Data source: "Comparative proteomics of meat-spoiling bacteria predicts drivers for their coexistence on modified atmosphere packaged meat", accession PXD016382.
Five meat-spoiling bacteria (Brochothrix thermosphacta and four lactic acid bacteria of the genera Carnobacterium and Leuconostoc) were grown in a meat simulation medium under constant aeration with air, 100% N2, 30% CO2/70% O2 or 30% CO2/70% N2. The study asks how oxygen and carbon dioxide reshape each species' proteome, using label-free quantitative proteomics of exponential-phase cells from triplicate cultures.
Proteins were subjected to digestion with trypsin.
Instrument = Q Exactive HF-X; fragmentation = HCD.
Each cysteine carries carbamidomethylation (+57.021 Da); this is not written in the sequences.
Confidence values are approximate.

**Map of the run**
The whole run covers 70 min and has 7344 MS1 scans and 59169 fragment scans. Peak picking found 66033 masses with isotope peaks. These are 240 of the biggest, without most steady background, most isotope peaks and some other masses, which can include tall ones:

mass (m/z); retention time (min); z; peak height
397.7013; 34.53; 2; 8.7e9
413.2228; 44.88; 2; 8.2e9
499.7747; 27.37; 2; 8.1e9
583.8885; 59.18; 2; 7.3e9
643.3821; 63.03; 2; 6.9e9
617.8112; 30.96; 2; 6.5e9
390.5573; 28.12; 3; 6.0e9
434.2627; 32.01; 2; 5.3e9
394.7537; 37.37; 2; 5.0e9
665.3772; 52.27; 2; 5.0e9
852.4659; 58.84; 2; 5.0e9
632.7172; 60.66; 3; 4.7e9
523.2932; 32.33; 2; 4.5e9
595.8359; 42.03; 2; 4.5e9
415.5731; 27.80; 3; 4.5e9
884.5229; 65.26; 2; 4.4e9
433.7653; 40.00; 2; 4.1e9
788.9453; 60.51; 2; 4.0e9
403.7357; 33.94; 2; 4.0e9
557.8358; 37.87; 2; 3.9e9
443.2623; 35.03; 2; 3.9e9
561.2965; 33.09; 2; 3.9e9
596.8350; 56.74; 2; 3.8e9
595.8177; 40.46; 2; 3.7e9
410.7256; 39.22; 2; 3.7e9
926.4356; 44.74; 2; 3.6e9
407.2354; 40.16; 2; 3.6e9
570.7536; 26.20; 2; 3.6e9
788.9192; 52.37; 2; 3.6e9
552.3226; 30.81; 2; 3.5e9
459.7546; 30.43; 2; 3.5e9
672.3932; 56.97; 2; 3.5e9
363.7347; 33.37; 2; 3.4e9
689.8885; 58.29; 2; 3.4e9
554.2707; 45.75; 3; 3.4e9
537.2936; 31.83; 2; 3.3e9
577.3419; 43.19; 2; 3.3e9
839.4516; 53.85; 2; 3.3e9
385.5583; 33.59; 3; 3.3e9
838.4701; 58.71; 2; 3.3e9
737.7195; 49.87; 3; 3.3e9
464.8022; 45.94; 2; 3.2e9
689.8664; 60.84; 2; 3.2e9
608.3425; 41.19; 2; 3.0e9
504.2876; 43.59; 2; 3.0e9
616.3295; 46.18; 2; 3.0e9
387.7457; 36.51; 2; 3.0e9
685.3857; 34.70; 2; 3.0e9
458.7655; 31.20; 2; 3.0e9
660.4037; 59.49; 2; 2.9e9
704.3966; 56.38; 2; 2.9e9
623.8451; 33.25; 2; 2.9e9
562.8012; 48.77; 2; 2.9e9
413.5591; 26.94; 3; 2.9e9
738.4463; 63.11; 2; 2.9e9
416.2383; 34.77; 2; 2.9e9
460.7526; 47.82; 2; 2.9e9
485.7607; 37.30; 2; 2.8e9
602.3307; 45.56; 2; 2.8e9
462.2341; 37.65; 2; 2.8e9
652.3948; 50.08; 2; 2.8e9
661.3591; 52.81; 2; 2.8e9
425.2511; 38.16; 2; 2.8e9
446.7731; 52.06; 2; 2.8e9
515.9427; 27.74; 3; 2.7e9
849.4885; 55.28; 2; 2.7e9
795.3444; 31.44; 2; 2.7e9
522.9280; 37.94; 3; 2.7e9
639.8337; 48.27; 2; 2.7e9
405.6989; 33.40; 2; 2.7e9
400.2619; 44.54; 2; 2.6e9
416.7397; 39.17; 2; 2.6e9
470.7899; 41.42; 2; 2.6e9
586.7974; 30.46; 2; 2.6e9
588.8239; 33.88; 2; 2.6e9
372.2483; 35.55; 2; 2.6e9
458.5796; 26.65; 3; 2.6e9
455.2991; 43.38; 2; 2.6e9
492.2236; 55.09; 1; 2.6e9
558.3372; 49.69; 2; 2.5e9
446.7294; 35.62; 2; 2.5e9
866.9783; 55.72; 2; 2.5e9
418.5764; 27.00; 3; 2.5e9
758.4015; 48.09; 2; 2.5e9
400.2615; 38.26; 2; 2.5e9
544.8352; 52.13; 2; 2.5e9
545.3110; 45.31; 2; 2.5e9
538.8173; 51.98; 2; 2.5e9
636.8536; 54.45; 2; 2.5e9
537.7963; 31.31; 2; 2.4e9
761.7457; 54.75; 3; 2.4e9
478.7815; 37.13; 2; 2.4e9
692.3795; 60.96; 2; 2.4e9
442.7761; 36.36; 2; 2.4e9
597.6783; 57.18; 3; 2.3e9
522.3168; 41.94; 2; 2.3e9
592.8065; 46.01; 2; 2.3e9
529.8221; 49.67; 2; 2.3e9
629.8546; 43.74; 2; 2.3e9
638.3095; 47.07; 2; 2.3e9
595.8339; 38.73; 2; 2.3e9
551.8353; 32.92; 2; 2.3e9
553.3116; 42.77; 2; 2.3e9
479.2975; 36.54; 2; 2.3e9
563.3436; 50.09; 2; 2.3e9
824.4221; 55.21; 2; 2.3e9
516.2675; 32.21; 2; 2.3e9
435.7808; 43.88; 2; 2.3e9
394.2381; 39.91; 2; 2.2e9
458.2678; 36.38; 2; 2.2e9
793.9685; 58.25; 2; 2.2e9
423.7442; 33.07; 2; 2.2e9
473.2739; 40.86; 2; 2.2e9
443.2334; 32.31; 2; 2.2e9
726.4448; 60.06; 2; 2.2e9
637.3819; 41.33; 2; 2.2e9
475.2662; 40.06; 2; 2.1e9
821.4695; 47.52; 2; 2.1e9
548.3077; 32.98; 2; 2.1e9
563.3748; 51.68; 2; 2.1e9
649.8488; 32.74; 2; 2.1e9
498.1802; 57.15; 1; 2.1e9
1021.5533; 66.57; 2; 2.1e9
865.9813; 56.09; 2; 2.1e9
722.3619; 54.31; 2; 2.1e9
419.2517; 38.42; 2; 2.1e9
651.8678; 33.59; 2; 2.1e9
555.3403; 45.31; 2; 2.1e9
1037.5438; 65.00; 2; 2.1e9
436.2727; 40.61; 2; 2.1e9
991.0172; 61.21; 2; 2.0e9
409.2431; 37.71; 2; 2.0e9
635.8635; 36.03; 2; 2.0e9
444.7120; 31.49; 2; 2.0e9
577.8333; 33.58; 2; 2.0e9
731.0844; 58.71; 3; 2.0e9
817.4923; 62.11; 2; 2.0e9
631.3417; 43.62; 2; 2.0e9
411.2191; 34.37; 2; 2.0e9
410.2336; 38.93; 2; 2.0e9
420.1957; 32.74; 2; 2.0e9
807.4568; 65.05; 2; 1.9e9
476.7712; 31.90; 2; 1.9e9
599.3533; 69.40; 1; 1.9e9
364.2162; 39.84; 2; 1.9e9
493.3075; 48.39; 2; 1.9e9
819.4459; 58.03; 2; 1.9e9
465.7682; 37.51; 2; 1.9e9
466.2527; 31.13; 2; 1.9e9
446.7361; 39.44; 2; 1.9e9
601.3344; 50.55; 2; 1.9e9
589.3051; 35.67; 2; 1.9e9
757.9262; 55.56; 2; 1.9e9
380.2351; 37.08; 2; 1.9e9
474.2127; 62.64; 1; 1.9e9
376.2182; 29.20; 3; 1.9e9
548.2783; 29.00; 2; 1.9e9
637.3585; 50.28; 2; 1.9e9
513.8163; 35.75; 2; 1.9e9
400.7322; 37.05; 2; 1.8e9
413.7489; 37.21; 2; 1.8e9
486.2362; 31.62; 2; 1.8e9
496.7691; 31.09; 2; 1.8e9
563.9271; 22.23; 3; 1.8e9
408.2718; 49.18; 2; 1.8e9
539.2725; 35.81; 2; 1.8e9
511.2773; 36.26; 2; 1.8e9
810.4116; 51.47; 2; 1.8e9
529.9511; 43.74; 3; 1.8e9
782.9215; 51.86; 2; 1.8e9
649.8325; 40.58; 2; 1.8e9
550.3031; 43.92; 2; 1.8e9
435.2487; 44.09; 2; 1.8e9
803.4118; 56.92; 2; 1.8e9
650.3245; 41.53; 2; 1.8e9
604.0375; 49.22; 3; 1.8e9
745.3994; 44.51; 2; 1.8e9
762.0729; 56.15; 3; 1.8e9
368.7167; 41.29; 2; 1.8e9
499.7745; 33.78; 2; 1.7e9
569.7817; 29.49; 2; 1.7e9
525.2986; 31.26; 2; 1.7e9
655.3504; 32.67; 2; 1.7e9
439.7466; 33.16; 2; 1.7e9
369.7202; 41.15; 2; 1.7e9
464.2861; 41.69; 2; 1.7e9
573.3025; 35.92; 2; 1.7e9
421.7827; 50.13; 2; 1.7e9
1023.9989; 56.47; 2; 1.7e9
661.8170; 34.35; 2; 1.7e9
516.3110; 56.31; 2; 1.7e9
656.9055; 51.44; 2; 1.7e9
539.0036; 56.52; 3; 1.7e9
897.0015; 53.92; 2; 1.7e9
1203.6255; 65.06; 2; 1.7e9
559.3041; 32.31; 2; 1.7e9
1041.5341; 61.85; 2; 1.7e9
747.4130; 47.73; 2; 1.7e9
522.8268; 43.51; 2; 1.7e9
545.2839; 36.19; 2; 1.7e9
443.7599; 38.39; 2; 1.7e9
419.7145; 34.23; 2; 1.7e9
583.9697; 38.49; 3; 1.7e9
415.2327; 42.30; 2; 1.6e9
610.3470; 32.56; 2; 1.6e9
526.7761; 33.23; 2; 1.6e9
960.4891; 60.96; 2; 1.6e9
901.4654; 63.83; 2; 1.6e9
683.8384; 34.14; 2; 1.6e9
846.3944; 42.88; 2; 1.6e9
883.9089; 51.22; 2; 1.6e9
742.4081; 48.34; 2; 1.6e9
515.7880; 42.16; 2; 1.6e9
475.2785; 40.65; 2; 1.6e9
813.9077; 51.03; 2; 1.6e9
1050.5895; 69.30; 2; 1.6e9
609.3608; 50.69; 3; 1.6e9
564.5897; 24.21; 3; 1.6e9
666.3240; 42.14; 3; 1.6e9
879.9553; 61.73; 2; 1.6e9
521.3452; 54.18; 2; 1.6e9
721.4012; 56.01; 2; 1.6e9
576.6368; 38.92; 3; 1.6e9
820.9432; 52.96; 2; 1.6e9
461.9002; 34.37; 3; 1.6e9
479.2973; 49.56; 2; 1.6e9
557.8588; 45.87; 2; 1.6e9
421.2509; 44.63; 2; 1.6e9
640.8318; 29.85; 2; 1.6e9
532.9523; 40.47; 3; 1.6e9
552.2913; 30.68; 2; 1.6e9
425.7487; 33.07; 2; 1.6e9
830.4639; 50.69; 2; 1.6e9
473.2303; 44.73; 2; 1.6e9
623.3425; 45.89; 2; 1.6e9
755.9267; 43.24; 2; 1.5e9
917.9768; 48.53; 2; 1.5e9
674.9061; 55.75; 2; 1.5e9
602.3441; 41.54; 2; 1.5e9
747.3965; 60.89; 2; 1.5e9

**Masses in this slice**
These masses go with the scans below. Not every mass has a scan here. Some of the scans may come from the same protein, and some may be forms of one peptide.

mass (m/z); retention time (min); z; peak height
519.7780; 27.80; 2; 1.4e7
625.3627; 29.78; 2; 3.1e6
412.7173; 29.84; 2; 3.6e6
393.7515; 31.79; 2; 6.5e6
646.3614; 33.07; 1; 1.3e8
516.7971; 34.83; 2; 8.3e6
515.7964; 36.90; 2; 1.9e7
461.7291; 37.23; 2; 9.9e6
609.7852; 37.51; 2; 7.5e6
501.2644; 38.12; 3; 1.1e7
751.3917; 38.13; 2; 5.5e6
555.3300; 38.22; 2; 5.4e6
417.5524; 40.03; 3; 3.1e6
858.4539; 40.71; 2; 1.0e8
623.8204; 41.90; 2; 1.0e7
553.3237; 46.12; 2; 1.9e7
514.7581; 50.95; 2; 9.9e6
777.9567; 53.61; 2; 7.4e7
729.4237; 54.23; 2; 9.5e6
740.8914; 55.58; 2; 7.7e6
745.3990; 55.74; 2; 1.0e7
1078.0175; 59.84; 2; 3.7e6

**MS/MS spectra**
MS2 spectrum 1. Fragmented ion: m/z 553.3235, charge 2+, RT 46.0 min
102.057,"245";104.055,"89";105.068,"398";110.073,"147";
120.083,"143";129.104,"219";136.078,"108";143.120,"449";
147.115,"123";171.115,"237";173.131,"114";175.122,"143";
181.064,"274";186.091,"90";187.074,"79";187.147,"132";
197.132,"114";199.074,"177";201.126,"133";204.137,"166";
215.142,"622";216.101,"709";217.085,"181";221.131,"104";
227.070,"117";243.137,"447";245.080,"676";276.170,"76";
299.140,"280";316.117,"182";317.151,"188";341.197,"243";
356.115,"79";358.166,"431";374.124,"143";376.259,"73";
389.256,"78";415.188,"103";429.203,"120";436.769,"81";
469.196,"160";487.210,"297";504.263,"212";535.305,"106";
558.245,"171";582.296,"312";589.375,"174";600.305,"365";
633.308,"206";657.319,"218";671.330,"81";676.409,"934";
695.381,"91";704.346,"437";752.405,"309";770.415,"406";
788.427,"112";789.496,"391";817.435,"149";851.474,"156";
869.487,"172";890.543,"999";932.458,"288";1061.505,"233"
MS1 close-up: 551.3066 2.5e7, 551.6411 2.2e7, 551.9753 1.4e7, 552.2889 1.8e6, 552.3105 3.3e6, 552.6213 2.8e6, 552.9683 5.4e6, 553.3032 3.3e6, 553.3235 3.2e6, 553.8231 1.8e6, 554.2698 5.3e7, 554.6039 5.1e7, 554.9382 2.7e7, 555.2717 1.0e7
Best match: SQTISSLLTR (prob. 99%)
Fragment matches: 175.122 is y1; 199.074 is b2-17; 216.101 is b2; 276.170 is y2; 299.140 is b3-18; 317.151 is b3; 389.256 is y3; 436.769 is y8-18^2+; 589.375 is y5; 676.409 is y6; 789.496 is y7; 890.543 is y8
Likely co-fragmented peptide: IEDELEDLAEYHGK, 3+, precursor 554.27. Ions: 147.115 is y1; 204.137 is y2; 243.137 is b2; 341.197 is y3; 358.166 is b3; 487.210 is b4; 504.263 is y4; 633.308 is y5; 704.346 is y6; 817.435 is y7; 932.458 is y8; 1061.505 is y9

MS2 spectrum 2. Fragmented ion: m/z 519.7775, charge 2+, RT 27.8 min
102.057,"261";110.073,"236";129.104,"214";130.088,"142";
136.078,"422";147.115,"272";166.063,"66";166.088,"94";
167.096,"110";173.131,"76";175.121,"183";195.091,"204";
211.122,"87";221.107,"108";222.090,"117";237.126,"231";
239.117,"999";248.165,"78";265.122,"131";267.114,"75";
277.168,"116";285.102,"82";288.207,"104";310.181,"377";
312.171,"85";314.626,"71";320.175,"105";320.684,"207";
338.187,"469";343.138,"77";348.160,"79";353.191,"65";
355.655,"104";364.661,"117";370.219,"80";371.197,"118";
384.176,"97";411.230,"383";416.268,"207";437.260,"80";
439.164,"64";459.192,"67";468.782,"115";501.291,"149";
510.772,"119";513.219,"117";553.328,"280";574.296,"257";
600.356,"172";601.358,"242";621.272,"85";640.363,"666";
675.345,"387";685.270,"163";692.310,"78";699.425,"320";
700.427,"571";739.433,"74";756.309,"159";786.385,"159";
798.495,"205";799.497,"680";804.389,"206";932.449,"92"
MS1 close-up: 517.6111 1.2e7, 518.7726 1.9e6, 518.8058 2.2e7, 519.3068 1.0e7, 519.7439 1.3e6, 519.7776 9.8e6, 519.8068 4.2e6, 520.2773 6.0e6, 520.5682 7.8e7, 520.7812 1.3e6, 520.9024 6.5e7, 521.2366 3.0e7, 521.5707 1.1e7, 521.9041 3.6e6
Best match: [-17.0265]-QSTVSHQLR (prob. 99%)
Fragment matches: 110.073 is Imm-H; 175.121 is y1; 277.168 is y4^2+; 288.207 is y2; 312.171 is y5-17^2+; 320.684 is y5^2+; 370.219 is y6^2+; 416.268 is y3; 510.772 is prec-18^2+; 553.328 is y4; 640.363 is y5; 739.433 is y6
Likely co-fragmented peptide: VM[+15.9949]HENGAETYTYK, 3+, precursor 520.24. Ions: 147.115 is y1; 310.181 is y2; 384.176 is b3; 411.230 is y3; 513.219 is b4; 574.296 is y4; 675.345 is y5; 804.389 is y6; 932.449 is y8

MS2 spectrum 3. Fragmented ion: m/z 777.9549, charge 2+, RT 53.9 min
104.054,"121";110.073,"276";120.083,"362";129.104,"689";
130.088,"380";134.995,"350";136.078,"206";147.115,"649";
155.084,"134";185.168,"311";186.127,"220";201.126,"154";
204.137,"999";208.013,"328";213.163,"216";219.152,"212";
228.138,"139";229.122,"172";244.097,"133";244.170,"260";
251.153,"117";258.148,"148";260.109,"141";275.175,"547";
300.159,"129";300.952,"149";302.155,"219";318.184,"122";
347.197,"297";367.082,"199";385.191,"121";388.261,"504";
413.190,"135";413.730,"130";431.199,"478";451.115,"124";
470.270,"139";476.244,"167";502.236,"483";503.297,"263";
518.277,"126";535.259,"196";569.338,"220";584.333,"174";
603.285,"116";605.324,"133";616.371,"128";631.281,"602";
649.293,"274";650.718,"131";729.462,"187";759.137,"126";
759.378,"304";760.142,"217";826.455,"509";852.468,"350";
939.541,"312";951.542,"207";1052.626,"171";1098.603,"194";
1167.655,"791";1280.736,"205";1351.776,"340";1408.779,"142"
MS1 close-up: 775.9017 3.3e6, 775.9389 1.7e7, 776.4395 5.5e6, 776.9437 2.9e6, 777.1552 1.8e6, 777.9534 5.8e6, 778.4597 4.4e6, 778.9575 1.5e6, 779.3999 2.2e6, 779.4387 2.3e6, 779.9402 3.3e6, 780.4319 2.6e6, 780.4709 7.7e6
Best match: LRDINVDIIDLAGK (prob. 98%)
Fragment matches: 129.104 is y1-18; 130.088 is y1-17; 147.115 is y1; 186.127 is y2-18; 204.137 is y2; 258.148 is y3-17; 275.175 is y3; 300.159 is internal-DLA; 388.261 is y4; 413.730 is b7^2+; 470.270 is b8^2+; 584.333 is b10^2+; 616.371 is y6; 729.462 is y7; 826.455 is b7; 939.541 is b8; 1052.626 is b9; 1167.655 is b10; 1280.736 is b11; 1351.776 is b12

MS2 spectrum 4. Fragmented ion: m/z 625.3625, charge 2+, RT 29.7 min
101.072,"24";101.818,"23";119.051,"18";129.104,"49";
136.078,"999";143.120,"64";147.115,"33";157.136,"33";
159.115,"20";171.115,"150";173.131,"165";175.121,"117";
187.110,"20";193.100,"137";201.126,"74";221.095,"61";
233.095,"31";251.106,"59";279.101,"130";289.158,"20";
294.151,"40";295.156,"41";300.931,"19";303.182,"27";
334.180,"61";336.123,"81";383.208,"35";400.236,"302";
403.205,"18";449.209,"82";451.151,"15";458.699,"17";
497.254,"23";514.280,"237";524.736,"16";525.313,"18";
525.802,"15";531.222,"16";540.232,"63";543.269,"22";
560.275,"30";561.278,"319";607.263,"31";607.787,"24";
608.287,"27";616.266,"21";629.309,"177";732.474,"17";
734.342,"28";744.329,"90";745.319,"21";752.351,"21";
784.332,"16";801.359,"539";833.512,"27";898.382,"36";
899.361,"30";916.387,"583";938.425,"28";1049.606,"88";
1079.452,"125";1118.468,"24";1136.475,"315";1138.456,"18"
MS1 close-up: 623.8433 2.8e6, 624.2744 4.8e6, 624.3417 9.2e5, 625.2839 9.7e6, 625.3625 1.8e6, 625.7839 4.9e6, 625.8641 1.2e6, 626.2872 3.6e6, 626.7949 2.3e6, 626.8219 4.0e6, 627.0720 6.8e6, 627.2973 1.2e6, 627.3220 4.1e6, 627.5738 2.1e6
Best match: TVSETSASVLKK (prob. 90%)
Fragment matches: 147.115 is y1; 173.131 is a2; 201.126 is b2; 732.474 is y7; 833.512 is y8

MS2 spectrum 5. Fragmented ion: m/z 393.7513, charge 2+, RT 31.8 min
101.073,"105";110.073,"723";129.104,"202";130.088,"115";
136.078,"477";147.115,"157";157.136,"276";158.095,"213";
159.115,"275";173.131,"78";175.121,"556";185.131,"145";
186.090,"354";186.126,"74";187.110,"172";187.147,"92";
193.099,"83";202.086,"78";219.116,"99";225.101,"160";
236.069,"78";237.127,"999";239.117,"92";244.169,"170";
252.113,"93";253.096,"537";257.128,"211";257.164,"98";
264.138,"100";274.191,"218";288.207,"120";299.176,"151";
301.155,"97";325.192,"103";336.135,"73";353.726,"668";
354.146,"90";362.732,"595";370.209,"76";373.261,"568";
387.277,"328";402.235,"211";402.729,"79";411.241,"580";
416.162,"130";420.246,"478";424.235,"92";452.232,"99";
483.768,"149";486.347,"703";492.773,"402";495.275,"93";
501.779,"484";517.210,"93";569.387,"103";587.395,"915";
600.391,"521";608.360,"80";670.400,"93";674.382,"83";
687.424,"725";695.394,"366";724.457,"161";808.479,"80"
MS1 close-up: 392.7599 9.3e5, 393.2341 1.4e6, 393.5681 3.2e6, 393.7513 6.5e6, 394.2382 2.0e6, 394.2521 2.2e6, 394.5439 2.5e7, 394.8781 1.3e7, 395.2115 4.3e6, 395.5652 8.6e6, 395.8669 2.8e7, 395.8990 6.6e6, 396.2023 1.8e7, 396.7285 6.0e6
Best match: VSNVVIR (prob. 99%)
Fragment matches: 158.095 is y1-17; 159.115 is a2; 175.121 is y1; 187.110 is b2; 288.207 is y2; 301.155 is b3; 387.277 is y3; 486.347 is y4; 600.391 is y5; 670.400 is y6-17; 687.424 is y6
Likely co-fragmented peptide: IANAISINHPK, 3+, precursor 393.23. Ions: 147.115 is y1; 185.131 is b2; 244.169 is y2; 299.176 is b3; 495.275 is y4; 608.360 is y5; 695.394 is y6; 808.479 is y7

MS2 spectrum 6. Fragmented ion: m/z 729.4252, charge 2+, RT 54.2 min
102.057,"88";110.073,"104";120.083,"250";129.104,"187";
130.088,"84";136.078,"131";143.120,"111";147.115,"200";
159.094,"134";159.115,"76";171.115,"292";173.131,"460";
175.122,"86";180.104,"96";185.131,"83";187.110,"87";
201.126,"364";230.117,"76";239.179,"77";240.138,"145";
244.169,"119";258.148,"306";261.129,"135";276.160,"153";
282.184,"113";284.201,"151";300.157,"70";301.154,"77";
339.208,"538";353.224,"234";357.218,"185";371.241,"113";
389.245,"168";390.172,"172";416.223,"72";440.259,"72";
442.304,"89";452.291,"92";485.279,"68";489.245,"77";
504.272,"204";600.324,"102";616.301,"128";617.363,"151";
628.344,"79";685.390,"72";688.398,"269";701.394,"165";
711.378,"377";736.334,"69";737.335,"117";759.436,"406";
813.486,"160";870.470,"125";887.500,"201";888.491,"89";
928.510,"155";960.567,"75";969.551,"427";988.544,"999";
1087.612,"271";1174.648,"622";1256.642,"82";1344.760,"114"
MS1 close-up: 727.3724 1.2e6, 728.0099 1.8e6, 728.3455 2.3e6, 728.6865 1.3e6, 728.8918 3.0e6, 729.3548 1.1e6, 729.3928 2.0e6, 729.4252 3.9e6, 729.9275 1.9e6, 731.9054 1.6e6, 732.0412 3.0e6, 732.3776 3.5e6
Best match: IGISVTQAALDIEK (prob. 99%)
Fragment matches: 102.057 is Imm-E; 129.104 is y1-18; 130.088 is y1-17; 143.120 is a2; 147.115 is y1; 159.115 is internal-SV-28; 171.115 is b2; 173.131 is internal-IS-28; 185.131 is internal-AL; 187.110 is internal-SV; 201.126 is internal-IS; 230.117 is internal-TQ; 258.148 is y2-18; 276.160 is y2; 284.201 is b3; 300.157 is internal-ALD; 301.154 is internal-TQA; 353.224 is b4-18; 357.218 is internal-GISV; 389.245 is y3; 416.223 is internal-SVTQ; 452.291 is b5-18; 504.272 is y4; 617.363 is y5; 688.398 is y6; 759.436 is y7; 870.470 is y8-17; 887.500 is y8; 988.544 is y9; 1087.612 is y10; 1174.648 is y11; 1344.760 is y13

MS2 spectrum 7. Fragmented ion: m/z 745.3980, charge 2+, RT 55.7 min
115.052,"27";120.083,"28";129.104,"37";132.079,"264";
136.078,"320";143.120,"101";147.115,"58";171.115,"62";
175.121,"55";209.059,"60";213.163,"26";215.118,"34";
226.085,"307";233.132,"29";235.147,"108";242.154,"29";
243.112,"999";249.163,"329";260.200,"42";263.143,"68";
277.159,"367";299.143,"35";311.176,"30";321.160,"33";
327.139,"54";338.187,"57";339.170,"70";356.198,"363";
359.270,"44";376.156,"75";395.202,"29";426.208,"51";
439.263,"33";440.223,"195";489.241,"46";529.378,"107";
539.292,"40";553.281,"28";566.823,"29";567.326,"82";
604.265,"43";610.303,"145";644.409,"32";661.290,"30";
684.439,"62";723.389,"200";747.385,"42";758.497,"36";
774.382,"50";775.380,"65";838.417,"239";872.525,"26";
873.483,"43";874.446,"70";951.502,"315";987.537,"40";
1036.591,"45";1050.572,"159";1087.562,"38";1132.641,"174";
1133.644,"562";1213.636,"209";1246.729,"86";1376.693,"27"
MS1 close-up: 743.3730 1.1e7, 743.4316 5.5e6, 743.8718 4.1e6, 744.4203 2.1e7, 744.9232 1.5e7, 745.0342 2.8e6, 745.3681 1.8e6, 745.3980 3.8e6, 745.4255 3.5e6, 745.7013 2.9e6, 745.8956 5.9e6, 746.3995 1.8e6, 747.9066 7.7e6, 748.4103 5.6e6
Best match: IYYVLDLGNTYR (prob. 99%)
Fragment matches: 136.078 is Imm-Y; 175.121 is y1; 249.163 is a2; 277.159 is b2; 321.160 is y2-17; 338.187 is y2; 426.208 is internal-YYV; 440.223 is b3; 539.292 is b4; 553.281 is y4; 610.303 is y5; 723.389 is y6; 838.417 is y7; 951.502 is y8; 1050.572 is y9; 1213.636 is y10; 1376.693 is y11
Likely co-fragmented peptide: NQLPYDIDGIVIK, 2+, precursor 744.42. Ions: 147.115 is y1; 243.112 is b2; 260.200 is y2; 356.198 is b3; 359.270 is y3; 529.378 is y5; 644.409 is y6; 872.525 is y8; 1132.641 is y10

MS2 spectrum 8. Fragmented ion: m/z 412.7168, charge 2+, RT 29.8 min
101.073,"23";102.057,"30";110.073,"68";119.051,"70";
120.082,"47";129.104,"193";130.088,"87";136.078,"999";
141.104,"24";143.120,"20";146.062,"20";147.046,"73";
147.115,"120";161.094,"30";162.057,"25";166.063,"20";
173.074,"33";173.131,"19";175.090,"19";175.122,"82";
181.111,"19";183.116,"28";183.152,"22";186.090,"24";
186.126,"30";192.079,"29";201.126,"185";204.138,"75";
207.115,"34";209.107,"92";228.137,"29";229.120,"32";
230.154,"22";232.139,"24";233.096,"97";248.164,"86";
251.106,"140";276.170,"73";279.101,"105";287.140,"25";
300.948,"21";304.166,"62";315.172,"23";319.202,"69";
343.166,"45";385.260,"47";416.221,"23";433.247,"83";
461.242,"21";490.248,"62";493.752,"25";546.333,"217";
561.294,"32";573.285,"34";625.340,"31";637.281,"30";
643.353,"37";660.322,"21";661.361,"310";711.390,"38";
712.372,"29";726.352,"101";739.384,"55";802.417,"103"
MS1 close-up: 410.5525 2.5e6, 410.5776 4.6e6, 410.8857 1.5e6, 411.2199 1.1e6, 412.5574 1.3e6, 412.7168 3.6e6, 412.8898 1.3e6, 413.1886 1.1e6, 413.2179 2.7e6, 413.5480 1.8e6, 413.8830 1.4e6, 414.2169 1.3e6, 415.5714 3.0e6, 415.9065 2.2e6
Best match: YDLNATK (prob. 99%)
Fragment matches: 129.104 is y1-18; 130.088 is y1-17; 136.078 is Imm-Y; 147.115 is y1; 186.090 is internal-NA; 201.126 is internal-DL-28; 228.137 is internal-LN; 229.120 is internal-DL; 230.154 is y2-18; 248.164 is y2; 251.106 is a2; 279.101 is b2; 287.140 is internal-NAT; 319.202 is y3; 343.166 is internal-DLN; 416.221 is y4-17; 433.247 is y4; 546.333 is y5; 643.353 is y6-18; 661.361 is y6

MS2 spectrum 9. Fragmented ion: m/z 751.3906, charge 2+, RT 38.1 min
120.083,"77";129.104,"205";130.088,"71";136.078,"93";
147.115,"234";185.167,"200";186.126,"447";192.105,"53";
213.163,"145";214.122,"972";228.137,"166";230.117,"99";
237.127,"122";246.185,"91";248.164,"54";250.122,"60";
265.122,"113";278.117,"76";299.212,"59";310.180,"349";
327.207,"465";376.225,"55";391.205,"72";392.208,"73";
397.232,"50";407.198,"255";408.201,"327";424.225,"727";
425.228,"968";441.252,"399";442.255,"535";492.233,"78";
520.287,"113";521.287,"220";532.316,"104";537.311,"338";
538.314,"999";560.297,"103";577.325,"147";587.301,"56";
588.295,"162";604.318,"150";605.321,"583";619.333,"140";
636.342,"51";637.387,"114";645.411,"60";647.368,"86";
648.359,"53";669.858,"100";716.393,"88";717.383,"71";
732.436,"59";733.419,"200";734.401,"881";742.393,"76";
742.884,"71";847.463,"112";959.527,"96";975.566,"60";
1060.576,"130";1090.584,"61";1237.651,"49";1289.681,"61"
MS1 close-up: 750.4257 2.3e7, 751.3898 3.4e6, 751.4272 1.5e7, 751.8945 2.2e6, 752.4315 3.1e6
Best match: YTFDKDSGTLQVK (prob. 99%)
Fragment matches: 120.083 is Imm-F; 129.104 is y1-18; 130.088 is y1-17; 136.078 is Imm-Y; 147.115 is y1; 237.127 is a2; 246.185 is y2; 265.122 is b2; 619.333 is y11^2+; 669.858 is y12^2+; 732.436 is y7; 742.393 is prec-18^2+; 742.884 is prec-17^2+; 847.463 is y8; 975.566 is y9; 1090.584 is y10; 1237.651 is y11
Likely co-fragmented peptide: VITQTGEQLGVQTK, 2+, precursor 751.42. Ions: 213.163 is b2; 248.164 is y2; 376.225 is y3; 532.316 is y5; 959.527 is y9; 1060.576 is y10; 1289.681 is y12

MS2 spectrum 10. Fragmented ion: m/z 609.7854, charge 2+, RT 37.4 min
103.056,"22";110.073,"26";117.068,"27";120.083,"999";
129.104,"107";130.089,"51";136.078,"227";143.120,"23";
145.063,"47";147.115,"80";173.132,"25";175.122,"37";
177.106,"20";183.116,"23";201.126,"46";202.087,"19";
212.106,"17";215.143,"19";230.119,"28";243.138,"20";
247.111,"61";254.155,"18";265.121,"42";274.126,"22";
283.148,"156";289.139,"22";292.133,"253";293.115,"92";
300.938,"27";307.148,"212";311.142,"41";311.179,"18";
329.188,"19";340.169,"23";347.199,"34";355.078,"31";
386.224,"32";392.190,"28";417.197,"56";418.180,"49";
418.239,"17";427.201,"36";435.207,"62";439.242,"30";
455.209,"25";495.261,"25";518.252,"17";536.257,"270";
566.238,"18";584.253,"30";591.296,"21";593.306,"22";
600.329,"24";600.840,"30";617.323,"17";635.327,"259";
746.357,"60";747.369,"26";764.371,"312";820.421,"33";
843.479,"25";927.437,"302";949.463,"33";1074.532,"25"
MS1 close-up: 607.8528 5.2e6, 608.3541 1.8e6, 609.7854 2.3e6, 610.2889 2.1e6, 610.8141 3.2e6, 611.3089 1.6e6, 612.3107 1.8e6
Best match: SGFYEVTQCK (prob. 99%)
Fragment matches: 117.068 is a2; 120.083 is Imm-F; 129.104 is y1-18; 130.089 is y1-17; 136.078 is Imm-Y; 145.063 is b2; 147.115 is y1; 173.132 is internal-VT-28; 183.116 is internal-VT-18; 201.126 is internal-VT; 212.106 is internal-TQ-18; 230.119 is internal-TQ; 265.121 is internal-YE-28; 274.126 is b3-18; 283.148 is internal-FY-28; 289.139 is y2-18; 292.133 is b3; 293.115 is internal-YE; 307.148 is y2; 311.142 is internal-FY; 329.188 is internal-VTQ; 392.190 is internal-YEV; 417.197 is y3-18; 418.180 is y3-17; 435.207 is y3; 518.252 is y4-18; 536.257 is y4; 566.238 is b5-18; 635.327 is y5; 746.357 is y6-18; 764.371 is y6; 927.437 is y7

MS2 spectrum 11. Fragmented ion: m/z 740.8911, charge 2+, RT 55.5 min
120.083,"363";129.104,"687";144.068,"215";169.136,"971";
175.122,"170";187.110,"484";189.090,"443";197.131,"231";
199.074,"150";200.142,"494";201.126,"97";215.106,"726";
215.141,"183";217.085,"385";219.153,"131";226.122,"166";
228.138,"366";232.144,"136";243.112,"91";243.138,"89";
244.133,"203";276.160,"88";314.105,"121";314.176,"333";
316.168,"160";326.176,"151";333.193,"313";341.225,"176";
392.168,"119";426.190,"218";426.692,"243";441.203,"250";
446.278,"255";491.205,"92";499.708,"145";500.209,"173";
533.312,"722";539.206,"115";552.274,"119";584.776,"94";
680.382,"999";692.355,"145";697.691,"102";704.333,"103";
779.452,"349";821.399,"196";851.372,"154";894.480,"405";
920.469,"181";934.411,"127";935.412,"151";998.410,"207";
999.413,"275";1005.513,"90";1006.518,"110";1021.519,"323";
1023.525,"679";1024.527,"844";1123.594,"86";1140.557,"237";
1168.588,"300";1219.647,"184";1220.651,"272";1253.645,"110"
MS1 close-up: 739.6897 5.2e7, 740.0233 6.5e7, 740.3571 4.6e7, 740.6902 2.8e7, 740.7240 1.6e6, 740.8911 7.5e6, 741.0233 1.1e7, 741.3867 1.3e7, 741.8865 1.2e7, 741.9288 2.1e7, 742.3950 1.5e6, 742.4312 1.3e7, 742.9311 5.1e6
Best match: NLITETYQEIEK (prob. 90%)
Fragment matches: 129.104 is y1-18; 200.142 is a2; 228.138 is b2; 276.160 is y2; 341.225 is b3; 1140.557 is y9; 1253.645 is y10

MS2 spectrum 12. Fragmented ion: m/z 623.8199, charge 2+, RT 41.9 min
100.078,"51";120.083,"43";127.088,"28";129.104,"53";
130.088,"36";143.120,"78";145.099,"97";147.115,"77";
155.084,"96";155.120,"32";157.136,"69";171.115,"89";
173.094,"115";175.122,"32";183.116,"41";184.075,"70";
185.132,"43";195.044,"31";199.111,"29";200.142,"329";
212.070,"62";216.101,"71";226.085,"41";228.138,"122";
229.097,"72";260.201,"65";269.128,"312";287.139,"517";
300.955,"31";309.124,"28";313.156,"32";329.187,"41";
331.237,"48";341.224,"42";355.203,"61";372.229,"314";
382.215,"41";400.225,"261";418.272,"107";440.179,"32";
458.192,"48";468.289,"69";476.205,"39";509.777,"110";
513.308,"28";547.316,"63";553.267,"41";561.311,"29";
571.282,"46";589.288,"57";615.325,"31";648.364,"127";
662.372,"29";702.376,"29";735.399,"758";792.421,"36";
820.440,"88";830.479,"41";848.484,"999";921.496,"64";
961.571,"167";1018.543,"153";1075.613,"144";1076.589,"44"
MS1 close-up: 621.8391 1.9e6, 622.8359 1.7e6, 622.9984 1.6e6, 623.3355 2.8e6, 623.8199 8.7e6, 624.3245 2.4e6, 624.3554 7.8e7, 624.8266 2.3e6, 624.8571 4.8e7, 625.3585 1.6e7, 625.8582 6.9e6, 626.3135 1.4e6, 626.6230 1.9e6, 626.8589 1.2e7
Best match: NNPTGTTSWLR (prob. 90%)
Fragment matches: 175.122 is y1; 212.070 is b2-17; 229.097 is b2; 309.124 is b3-17; 382.215 is y6^2+; 509.777 is y9^2+; 561.311 is y4; 662.372 is y5; 820.440 is y7; 921.496 is y8; 1018.543 is y9
Likely co-fragmented peptide: ATNIISTESALK, 2+, precursor 624.35. Ions: 147.115 is y1; 173.094 is b2; 260.201 is y2; 287.139 is b3; 331.237 is y3; 400.225 is b4; 418.272 is y4; 513.308 is b5; 547.316 is y5; 648.364 is y6; 735.399 is y7; 848.484 is y8; 961.571 is y9; 1075.613 is y10

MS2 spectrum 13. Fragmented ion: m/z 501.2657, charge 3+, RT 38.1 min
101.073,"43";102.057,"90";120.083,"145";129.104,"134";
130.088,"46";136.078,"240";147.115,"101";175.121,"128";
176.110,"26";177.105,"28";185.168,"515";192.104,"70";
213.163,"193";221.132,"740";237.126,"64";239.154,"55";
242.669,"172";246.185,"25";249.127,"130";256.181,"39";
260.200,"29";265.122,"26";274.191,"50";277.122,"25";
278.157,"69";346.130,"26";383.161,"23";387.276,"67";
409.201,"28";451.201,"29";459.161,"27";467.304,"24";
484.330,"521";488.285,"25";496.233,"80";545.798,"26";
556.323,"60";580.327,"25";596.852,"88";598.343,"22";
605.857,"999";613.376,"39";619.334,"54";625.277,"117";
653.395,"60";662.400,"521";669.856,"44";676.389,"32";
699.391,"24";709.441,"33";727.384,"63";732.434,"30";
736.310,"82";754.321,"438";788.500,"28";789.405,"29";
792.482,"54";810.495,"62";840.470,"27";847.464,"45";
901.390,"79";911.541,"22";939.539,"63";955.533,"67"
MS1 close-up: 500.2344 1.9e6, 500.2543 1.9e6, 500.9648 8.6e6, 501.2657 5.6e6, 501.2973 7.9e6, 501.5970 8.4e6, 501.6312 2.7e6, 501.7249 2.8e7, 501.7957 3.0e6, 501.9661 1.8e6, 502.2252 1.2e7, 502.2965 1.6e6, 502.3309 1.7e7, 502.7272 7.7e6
Same neutral mass as scan 9, at another charge and at about the same time. Recurring here: scan 9's b2, y1, y2, y7, y8, y11^2+ and y12^2+.
Best match: YTFDKDSGTLQVK (prob. 90%)
Fragment matches: 101.073 is Imm-Q; 120.083 is Imm-F; 129.104 is y1-18; 130.088 is y1-17; 136.078 is Imm-Y; 147.115 is y1; 237.126 is a2; 246.185 is y2; 265.122 is b2; 488.285 is y9^2+; 545.798 is y10^2+; 619.334 is y11^2+; 669.856 is y12^2+; 732.434 is y7; 847.464 is y8
Likely co-fragmented peptide: TFEESMMK, 2+, precursor 501.72. Ions: 249.127 is b2; 278.157 is y2; 409.201 is y3; 496.233 is y4; 625.277 is y5; 754.321 is y6; 901.390 is y7

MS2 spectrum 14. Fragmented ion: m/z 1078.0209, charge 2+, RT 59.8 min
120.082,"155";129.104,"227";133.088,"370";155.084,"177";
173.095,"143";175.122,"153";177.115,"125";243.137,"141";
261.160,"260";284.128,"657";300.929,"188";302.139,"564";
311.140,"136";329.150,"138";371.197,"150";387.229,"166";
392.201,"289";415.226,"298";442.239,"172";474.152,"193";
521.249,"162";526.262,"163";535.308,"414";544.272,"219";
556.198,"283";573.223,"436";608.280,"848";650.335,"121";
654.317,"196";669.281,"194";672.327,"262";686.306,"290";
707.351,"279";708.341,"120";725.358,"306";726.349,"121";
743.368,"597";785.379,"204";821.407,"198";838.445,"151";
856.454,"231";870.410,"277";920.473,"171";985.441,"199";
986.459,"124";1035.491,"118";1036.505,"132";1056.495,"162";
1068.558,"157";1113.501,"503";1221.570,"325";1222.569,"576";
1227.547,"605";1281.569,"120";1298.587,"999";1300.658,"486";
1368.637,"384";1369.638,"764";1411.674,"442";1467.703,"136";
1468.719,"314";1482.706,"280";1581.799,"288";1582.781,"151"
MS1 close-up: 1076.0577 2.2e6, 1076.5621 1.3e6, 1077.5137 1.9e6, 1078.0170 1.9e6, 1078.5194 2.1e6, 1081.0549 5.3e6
Best match: ATEIEQAIANGADYVSEMNK with an M+1 precursor (prob. 99%)
Fragment matches: 129.104 is y1-18; 155.084 is b2-18; 173.095 is b2; 243.137 is internal-EI; 261.160 is y2; 284.128 is b3-18; 302.139 is b3; 311.140 is internal-EQA-18; 329.150 is internal-EQA; 371.197 is internal-IEQ; 387.229 is a4; 392.201 is y3; 415.226 is b4; 442.239 is internal-IEQA; 521.249 is y4; 526.262 is b5-18; 544.272 is b5; 608.280 is y5; 654.317 is b6-18; 672.327 is b6; 707.351 is y6; 725.358 is b7-18; 726.349 is b7-17; 743.368 is b7; 838.445 is b8-18; 856.454 is b8; 870.410 is y7; 985.441 is y8; 1113.501 is y10; 1227.547 is y11; 1281.569 is y12-17; 1298.587 is y12; 1411.674 is y13; 1482.706 is y14

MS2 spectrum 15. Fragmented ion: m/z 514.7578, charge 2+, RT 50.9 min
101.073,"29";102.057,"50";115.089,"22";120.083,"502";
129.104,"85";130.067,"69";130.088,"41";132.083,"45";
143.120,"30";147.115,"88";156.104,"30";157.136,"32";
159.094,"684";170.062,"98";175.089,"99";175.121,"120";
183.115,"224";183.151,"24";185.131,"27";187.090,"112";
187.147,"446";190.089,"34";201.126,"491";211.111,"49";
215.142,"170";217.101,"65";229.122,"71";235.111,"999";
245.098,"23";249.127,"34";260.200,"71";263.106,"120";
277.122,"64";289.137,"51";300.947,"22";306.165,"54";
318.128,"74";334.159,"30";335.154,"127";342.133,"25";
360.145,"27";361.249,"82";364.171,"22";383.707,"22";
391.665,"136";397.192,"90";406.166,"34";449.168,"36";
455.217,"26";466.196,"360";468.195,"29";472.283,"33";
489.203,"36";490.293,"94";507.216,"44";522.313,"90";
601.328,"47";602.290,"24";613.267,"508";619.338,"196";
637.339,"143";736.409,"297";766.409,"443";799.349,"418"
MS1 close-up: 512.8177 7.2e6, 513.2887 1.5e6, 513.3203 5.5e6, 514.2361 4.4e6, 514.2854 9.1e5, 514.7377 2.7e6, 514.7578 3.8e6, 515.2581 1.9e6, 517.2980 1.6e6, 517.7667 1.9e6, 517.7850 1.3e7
Best match: DFFEETLK (prob. 99%)
Fragment matches: 102.057 is Imm-E; 120.083 is Imm-F; 129.104 is y1-18; 130.088 is y1-17; 147.115 is y1; 235.111 is a2; 245.098 is b2-18; 260.200 is y2; 263.106 is b2; 342.133 is internal-EET-18; 360.145 is internal-EET; 361.249 is y3; 383.707 is y6^2+; 406.166 is internal-FEE; 472.283 is y4-18; 490.293 is y4; 507.216 is internal-FEET; 601.328 is y5-18; 619.338 is y5; 766.409 is y6

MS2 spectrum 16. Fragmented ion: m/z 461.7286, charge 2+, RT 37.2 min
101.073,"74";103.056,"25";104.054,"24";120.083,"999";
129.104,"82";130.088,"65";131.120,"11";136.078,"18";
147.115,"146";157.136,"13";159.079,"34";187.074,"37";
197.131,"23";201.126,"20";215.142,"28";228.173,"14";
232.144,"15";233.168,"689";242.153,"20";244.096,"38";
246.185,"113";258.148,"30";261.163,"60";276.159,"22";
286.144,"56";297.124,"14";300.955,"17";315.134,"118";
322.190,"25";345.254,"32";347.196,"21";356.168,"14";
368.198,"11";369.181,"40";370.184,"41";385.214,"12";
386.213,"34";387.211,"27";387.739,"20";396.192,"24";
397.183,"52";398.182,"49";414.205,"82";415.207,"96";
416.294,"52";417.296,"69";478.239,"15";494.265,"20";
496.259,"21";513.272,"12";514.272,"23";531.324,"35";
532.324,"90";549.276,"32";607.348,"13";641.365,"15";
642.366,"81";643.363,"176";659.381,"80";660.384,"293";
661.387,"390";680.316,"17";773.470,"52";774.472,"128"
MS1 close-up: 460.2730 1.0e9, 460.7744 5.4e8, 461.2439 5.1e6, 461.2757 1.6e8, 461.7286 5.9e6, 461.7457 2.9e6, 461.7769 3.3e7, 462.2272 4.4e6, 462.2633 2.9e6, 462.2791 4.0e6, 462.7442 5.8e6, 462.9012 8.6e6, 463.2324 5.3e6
Best match: ELMAMAEK (prob. 90%)
Fragment matches: 104.054 is Imm-M; 129.104 is y1-18; 130.088 is y1-17; 147.115 is y1; 215.142 is a2; 258.148 is y2-18; 276.159 is y2; 347.196 is y3; 356.168 is b3-18; 478.239 is y4; 549.276 is y5; 680.316 is y6

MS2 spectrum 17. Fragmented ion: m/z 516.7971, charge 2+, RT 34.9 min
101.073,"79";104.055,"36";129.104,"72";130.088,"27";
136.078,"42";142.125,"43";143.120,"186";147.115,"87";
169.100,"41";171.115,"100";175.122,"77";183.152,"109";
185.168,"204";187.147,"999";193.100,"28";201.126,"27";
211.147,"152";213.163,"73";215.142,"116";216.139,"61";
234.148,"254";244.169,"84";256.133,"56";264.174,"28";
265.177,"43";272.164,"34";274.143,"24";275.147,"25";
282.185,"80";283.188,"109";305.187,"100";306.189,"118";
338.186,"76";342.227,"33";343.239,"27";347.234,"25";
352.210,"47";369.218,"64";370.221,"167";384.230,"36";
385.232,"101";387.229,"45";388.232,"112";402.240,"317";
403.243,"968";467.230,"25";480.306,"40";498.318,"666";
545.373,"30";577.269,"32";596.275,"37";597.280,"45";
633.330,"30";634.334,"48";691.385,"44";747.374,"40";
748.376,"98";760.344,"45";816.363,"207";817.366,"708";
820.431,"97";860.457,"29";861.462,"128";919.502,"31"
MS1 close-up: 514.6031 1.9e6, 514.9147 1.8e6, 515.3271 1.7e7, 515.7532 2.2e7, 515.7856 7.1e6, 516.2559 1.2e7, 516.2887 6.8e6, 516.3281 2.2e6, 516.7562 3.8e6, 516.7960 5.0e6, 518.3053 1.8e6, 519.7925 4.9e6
Best match: IVEYGQVPK (prob. 90%)
Fragment matches: 101.073 is Imm-Q; 129.104 is y1-18; 130.088 is y1-17; 136.078 is Imm-Y; 147.115 is y1; 185.168 is a2; 213.163 is b2; 244.169 is y2; 343.239 is y3; 691.385 is y6; 820.431 is y7; 919.502 is y8
Likely co-fragmented peptide: TIGYEEYR, 2+, precursor 515.75. Ions: 175.122 is y1; 215.142 is b2; 272.164 is b3; 338.186 is y2; 467.230 is y3; 596.275 is y4; 816.363 is y6

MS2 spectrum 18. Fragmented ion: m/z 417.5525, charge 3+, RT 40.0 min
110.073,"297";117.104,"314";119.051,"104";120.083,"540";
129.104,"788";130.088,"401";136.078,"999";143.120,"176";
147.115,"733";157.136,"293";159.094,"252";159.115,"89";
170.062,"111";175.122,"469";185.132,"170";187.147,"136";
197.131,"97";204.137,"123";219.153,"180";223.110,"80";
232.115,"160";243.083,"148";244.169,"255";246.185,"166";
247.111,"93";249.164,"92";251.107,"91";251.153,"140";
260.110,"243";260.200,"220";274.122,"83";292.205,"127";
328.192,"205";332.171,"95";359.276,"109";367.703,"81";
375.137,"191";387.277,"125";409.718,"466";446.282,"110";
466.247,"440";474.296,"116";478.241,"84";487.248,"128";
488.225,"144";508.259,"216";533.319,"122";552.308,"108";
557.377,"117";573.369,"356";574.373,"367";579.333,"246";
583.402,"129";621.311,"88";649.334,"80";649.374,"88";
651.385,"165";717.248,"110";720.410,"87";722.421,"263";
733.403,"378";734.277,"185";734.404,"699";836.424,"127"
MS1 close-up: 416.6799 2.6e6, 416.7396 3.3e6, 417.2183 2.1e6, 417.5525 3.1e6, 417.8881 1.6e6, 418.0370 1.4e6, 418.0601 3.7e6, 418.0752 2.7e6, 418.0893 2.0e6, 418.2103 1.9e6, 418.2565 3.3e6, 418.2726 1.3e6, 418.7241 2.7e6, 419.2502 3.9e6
Best match: YIHSDTSWLK with an M+1 precursor (prob. 99%)
Fragment matches: 110.073 is Imm-H; 129.104 is y1-18; 130.088 is y1-17; 136.078 is Imm-Y; 147.115 is y1; 159.094 is Imm-W; 249.164 is a2; 260.200 is y2; 446.282 is y3; 478.241 is y8-18^2+; 487.248 is y8^2+; 533.319 is y4; 836.424 is y7

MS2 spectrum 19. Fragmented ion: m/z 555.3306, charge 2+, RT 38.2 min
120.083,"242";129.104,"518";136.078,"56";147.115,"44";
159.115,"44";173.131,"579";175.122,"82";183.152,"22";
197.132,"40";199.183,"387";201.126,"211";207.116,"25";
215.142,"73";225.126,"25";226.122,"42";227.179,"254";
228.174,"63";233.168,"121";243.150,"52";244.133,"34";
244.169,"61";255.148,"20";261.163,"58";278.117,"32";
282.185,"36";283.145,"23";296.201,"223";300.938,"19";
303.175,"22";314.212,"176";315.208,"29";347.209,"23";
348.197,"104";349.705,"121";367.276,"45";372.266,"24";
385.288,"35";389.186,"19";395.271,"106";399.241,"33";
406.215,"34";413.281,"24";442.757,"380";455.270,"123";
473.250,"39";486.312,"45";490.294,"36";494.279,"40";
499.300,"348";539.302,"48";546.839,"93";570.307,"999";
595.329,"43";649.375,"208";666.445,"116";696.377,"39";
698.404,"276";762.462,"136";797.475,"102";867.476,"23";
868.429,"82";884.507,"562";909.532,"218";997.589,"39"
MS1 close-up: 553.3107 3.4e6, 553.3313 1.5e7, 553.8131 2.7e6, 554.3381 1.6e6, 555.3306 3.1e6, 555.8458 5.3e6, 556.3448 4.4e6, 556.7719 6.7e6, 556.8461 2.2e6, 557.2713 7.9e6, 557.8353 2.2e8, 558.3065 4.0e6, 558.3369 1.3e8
Best match: SIFLYNKPK (prob. 99%)
Fragment matches: 120.083 is Imm-F; 129.104 is y1-18; 136.078 is Imm-Y; 147.115 is y1; 173.131 is a2; 201.126 is b2; 244.169 is y2; 348.197 is b3; 372.266 is y3; 406.215 is internal-YNK; 455.270 is y7^2+; 486.312 is y4; 649.375 is y5; 762.462 is y6; 909.532 is y7

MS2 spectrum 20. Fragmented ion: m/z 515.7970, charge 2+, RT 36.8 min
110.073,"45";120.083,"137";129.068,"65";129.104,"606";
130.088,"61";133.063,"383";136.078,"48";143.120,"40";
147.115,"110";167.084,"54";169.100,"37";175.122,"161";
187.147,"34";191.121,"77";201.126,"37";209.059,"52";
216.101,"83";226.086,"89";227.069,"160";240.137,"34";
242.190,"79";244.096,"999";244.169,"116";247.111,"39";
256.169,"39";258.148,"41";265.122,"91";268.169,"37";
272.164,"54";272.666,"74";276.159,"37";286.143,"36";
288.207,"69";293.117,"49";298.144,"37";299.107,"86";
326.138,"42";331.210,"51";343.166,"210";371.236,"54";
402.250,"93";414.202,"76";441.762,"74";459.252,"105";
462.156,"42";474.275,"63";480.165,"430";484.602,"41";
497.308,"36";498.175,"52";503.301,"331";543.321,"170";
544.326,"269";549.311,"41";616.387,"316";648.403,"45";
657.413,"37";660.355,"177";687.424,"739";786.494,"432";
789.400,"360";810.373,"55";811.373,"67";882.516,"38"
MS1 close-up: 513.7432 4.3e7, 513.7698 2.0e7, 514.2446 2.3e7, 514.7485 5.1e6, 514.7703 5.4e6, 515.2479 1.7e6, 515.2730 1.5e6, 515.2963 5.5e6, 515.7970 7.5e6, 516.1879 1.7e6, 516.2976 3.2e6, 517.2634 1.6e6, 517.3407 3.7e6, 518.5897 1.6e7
Best match: LKEWGELR (prob. 90%)
Fragment matches: 175.122 is y1; 242.190 is b2; 288.207 is y2; 371.236 is b3; 459.252 is y7^2+; 474.275 is y4; 660.355 is y5; 789.400 is y6
Likely co-fragmented peptide: DQVAITAGVR, 2+, precursor 515.29. Ions: 244.096 is b2; 343.166 is b3; 402.250 is y4; 414.202 is b4; 503.301 is y5; 616.387 is y6; 687.424 is y7; 786.494 is y8

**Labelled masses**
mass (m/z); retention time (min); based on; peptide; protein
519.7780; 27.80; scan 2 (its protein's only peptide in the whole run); [-17.0265]-QSTVSHQLR; czrA (rests on one peptide)
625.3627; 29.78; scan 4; TVSETSASVLKK; DUF2479 domain-containing protein (A0A1D2KT36)
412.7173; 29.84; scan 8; YDLNATK; DUF2479 domain-containing protein (A0A1D2KT36)
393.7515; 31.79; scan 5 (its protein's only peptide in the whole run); VSNVVIR; ykuL (rests on one peptide)
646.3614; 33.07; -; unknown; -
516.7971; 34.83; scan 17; IVEYGQVPK; DUF2479 domain-containing protein (A0A1D2KT36)
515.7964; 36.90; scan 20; LKEWGELR; fni
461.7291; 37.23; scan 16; ELMAMAEK; Putative motility gene repressor MogR (A0A1D2LUA1)
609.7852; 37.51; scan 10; SGFYEVTQCK; DUF2479 domain-containing protein (A0A1D2KT36)
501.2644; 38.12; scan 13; YTFDKDSGTLQVK; DUF1444 domain-containing protein (A0A1D2LFM5)
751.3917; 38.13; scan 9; YTFDKDSGTLQVK; DUF1444 domain-containing protein (A0A1D2LFM5)
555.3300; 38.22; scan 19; SIFLYNKPK; Folate transporter (A0A291KFC6)
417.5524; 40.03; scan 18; YIHSDTSWLK with an M+1 precursor; Putative motility gene repressor MogR (A0A1D2LUA1)
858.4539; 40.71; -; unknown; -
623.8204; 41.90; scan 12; NNPTGTTSWLR; DUF2479 domain-containing protein (A0A1D2KT36)
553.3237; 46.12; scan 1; SQTISSLLTR; Folate transporter (A0A291KFC6)
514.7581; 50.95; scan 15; DFFEETLK; DUF2479 domain-containing protein (A0A1D2KT36)
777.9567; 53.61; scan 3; LRDINVDIIDLAGK; fni
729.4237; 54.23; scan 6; IGISVTQAALDIEK; DUF2479 domain-containing protein (A0A1D2KT36)
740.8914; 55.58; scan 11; NLITETYQEIEK; Putative motility gene repressor MogR (A0A1D2LUA1)
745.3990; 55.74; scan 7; IYYVLDLGNTYR; DUF1444 domain-containing protein (A0A1D2LFM5)
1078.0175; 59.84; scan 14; ATEIEQAIANGADYVSEMNK with an M+1 precursor; DUF2479 domain-containing protein (A0A1D2KT36)

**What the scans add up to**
- Scans 1 and 19: 2 peptides of Folate transporter (BTBSAS_250015, A0A291KFC6). These scans cover residues 93-101 and 162-171 of its 179 residues.
- Scans 3 and 20: 2 peptides of Isopentenyl-diphosphate delta-isomerase (fni, A0A291KEN9). These scans cover residues 204-217 and 340-347 of its 359 residues.
- Scans 4, 6, 8, 10, 12, 14, 15 and 17: 8 peptides of DUF2479 domain-containing protein (CNY62_01450, A0A1D2KT36). These scans cover residues 151-170, 179-192, 233-253, 263-277, 293-303 and 375-384 of its 565 residues.
- Scans 7, 9 and 13: 2 peptides of DUF1444 domain-containing protein (CNY62_10180, A0A1D2LFM5). These scans cover residues 23-35 and 119-130 of its 266 residues.
- Scans 11, 16 and 18: 3 peptides of Putative motility gene repressor MogR (BTBSAS_40082, A0A1D2LUA1). These scans cover residues 27-34, 47-58 and 65-74 of its 303 residues.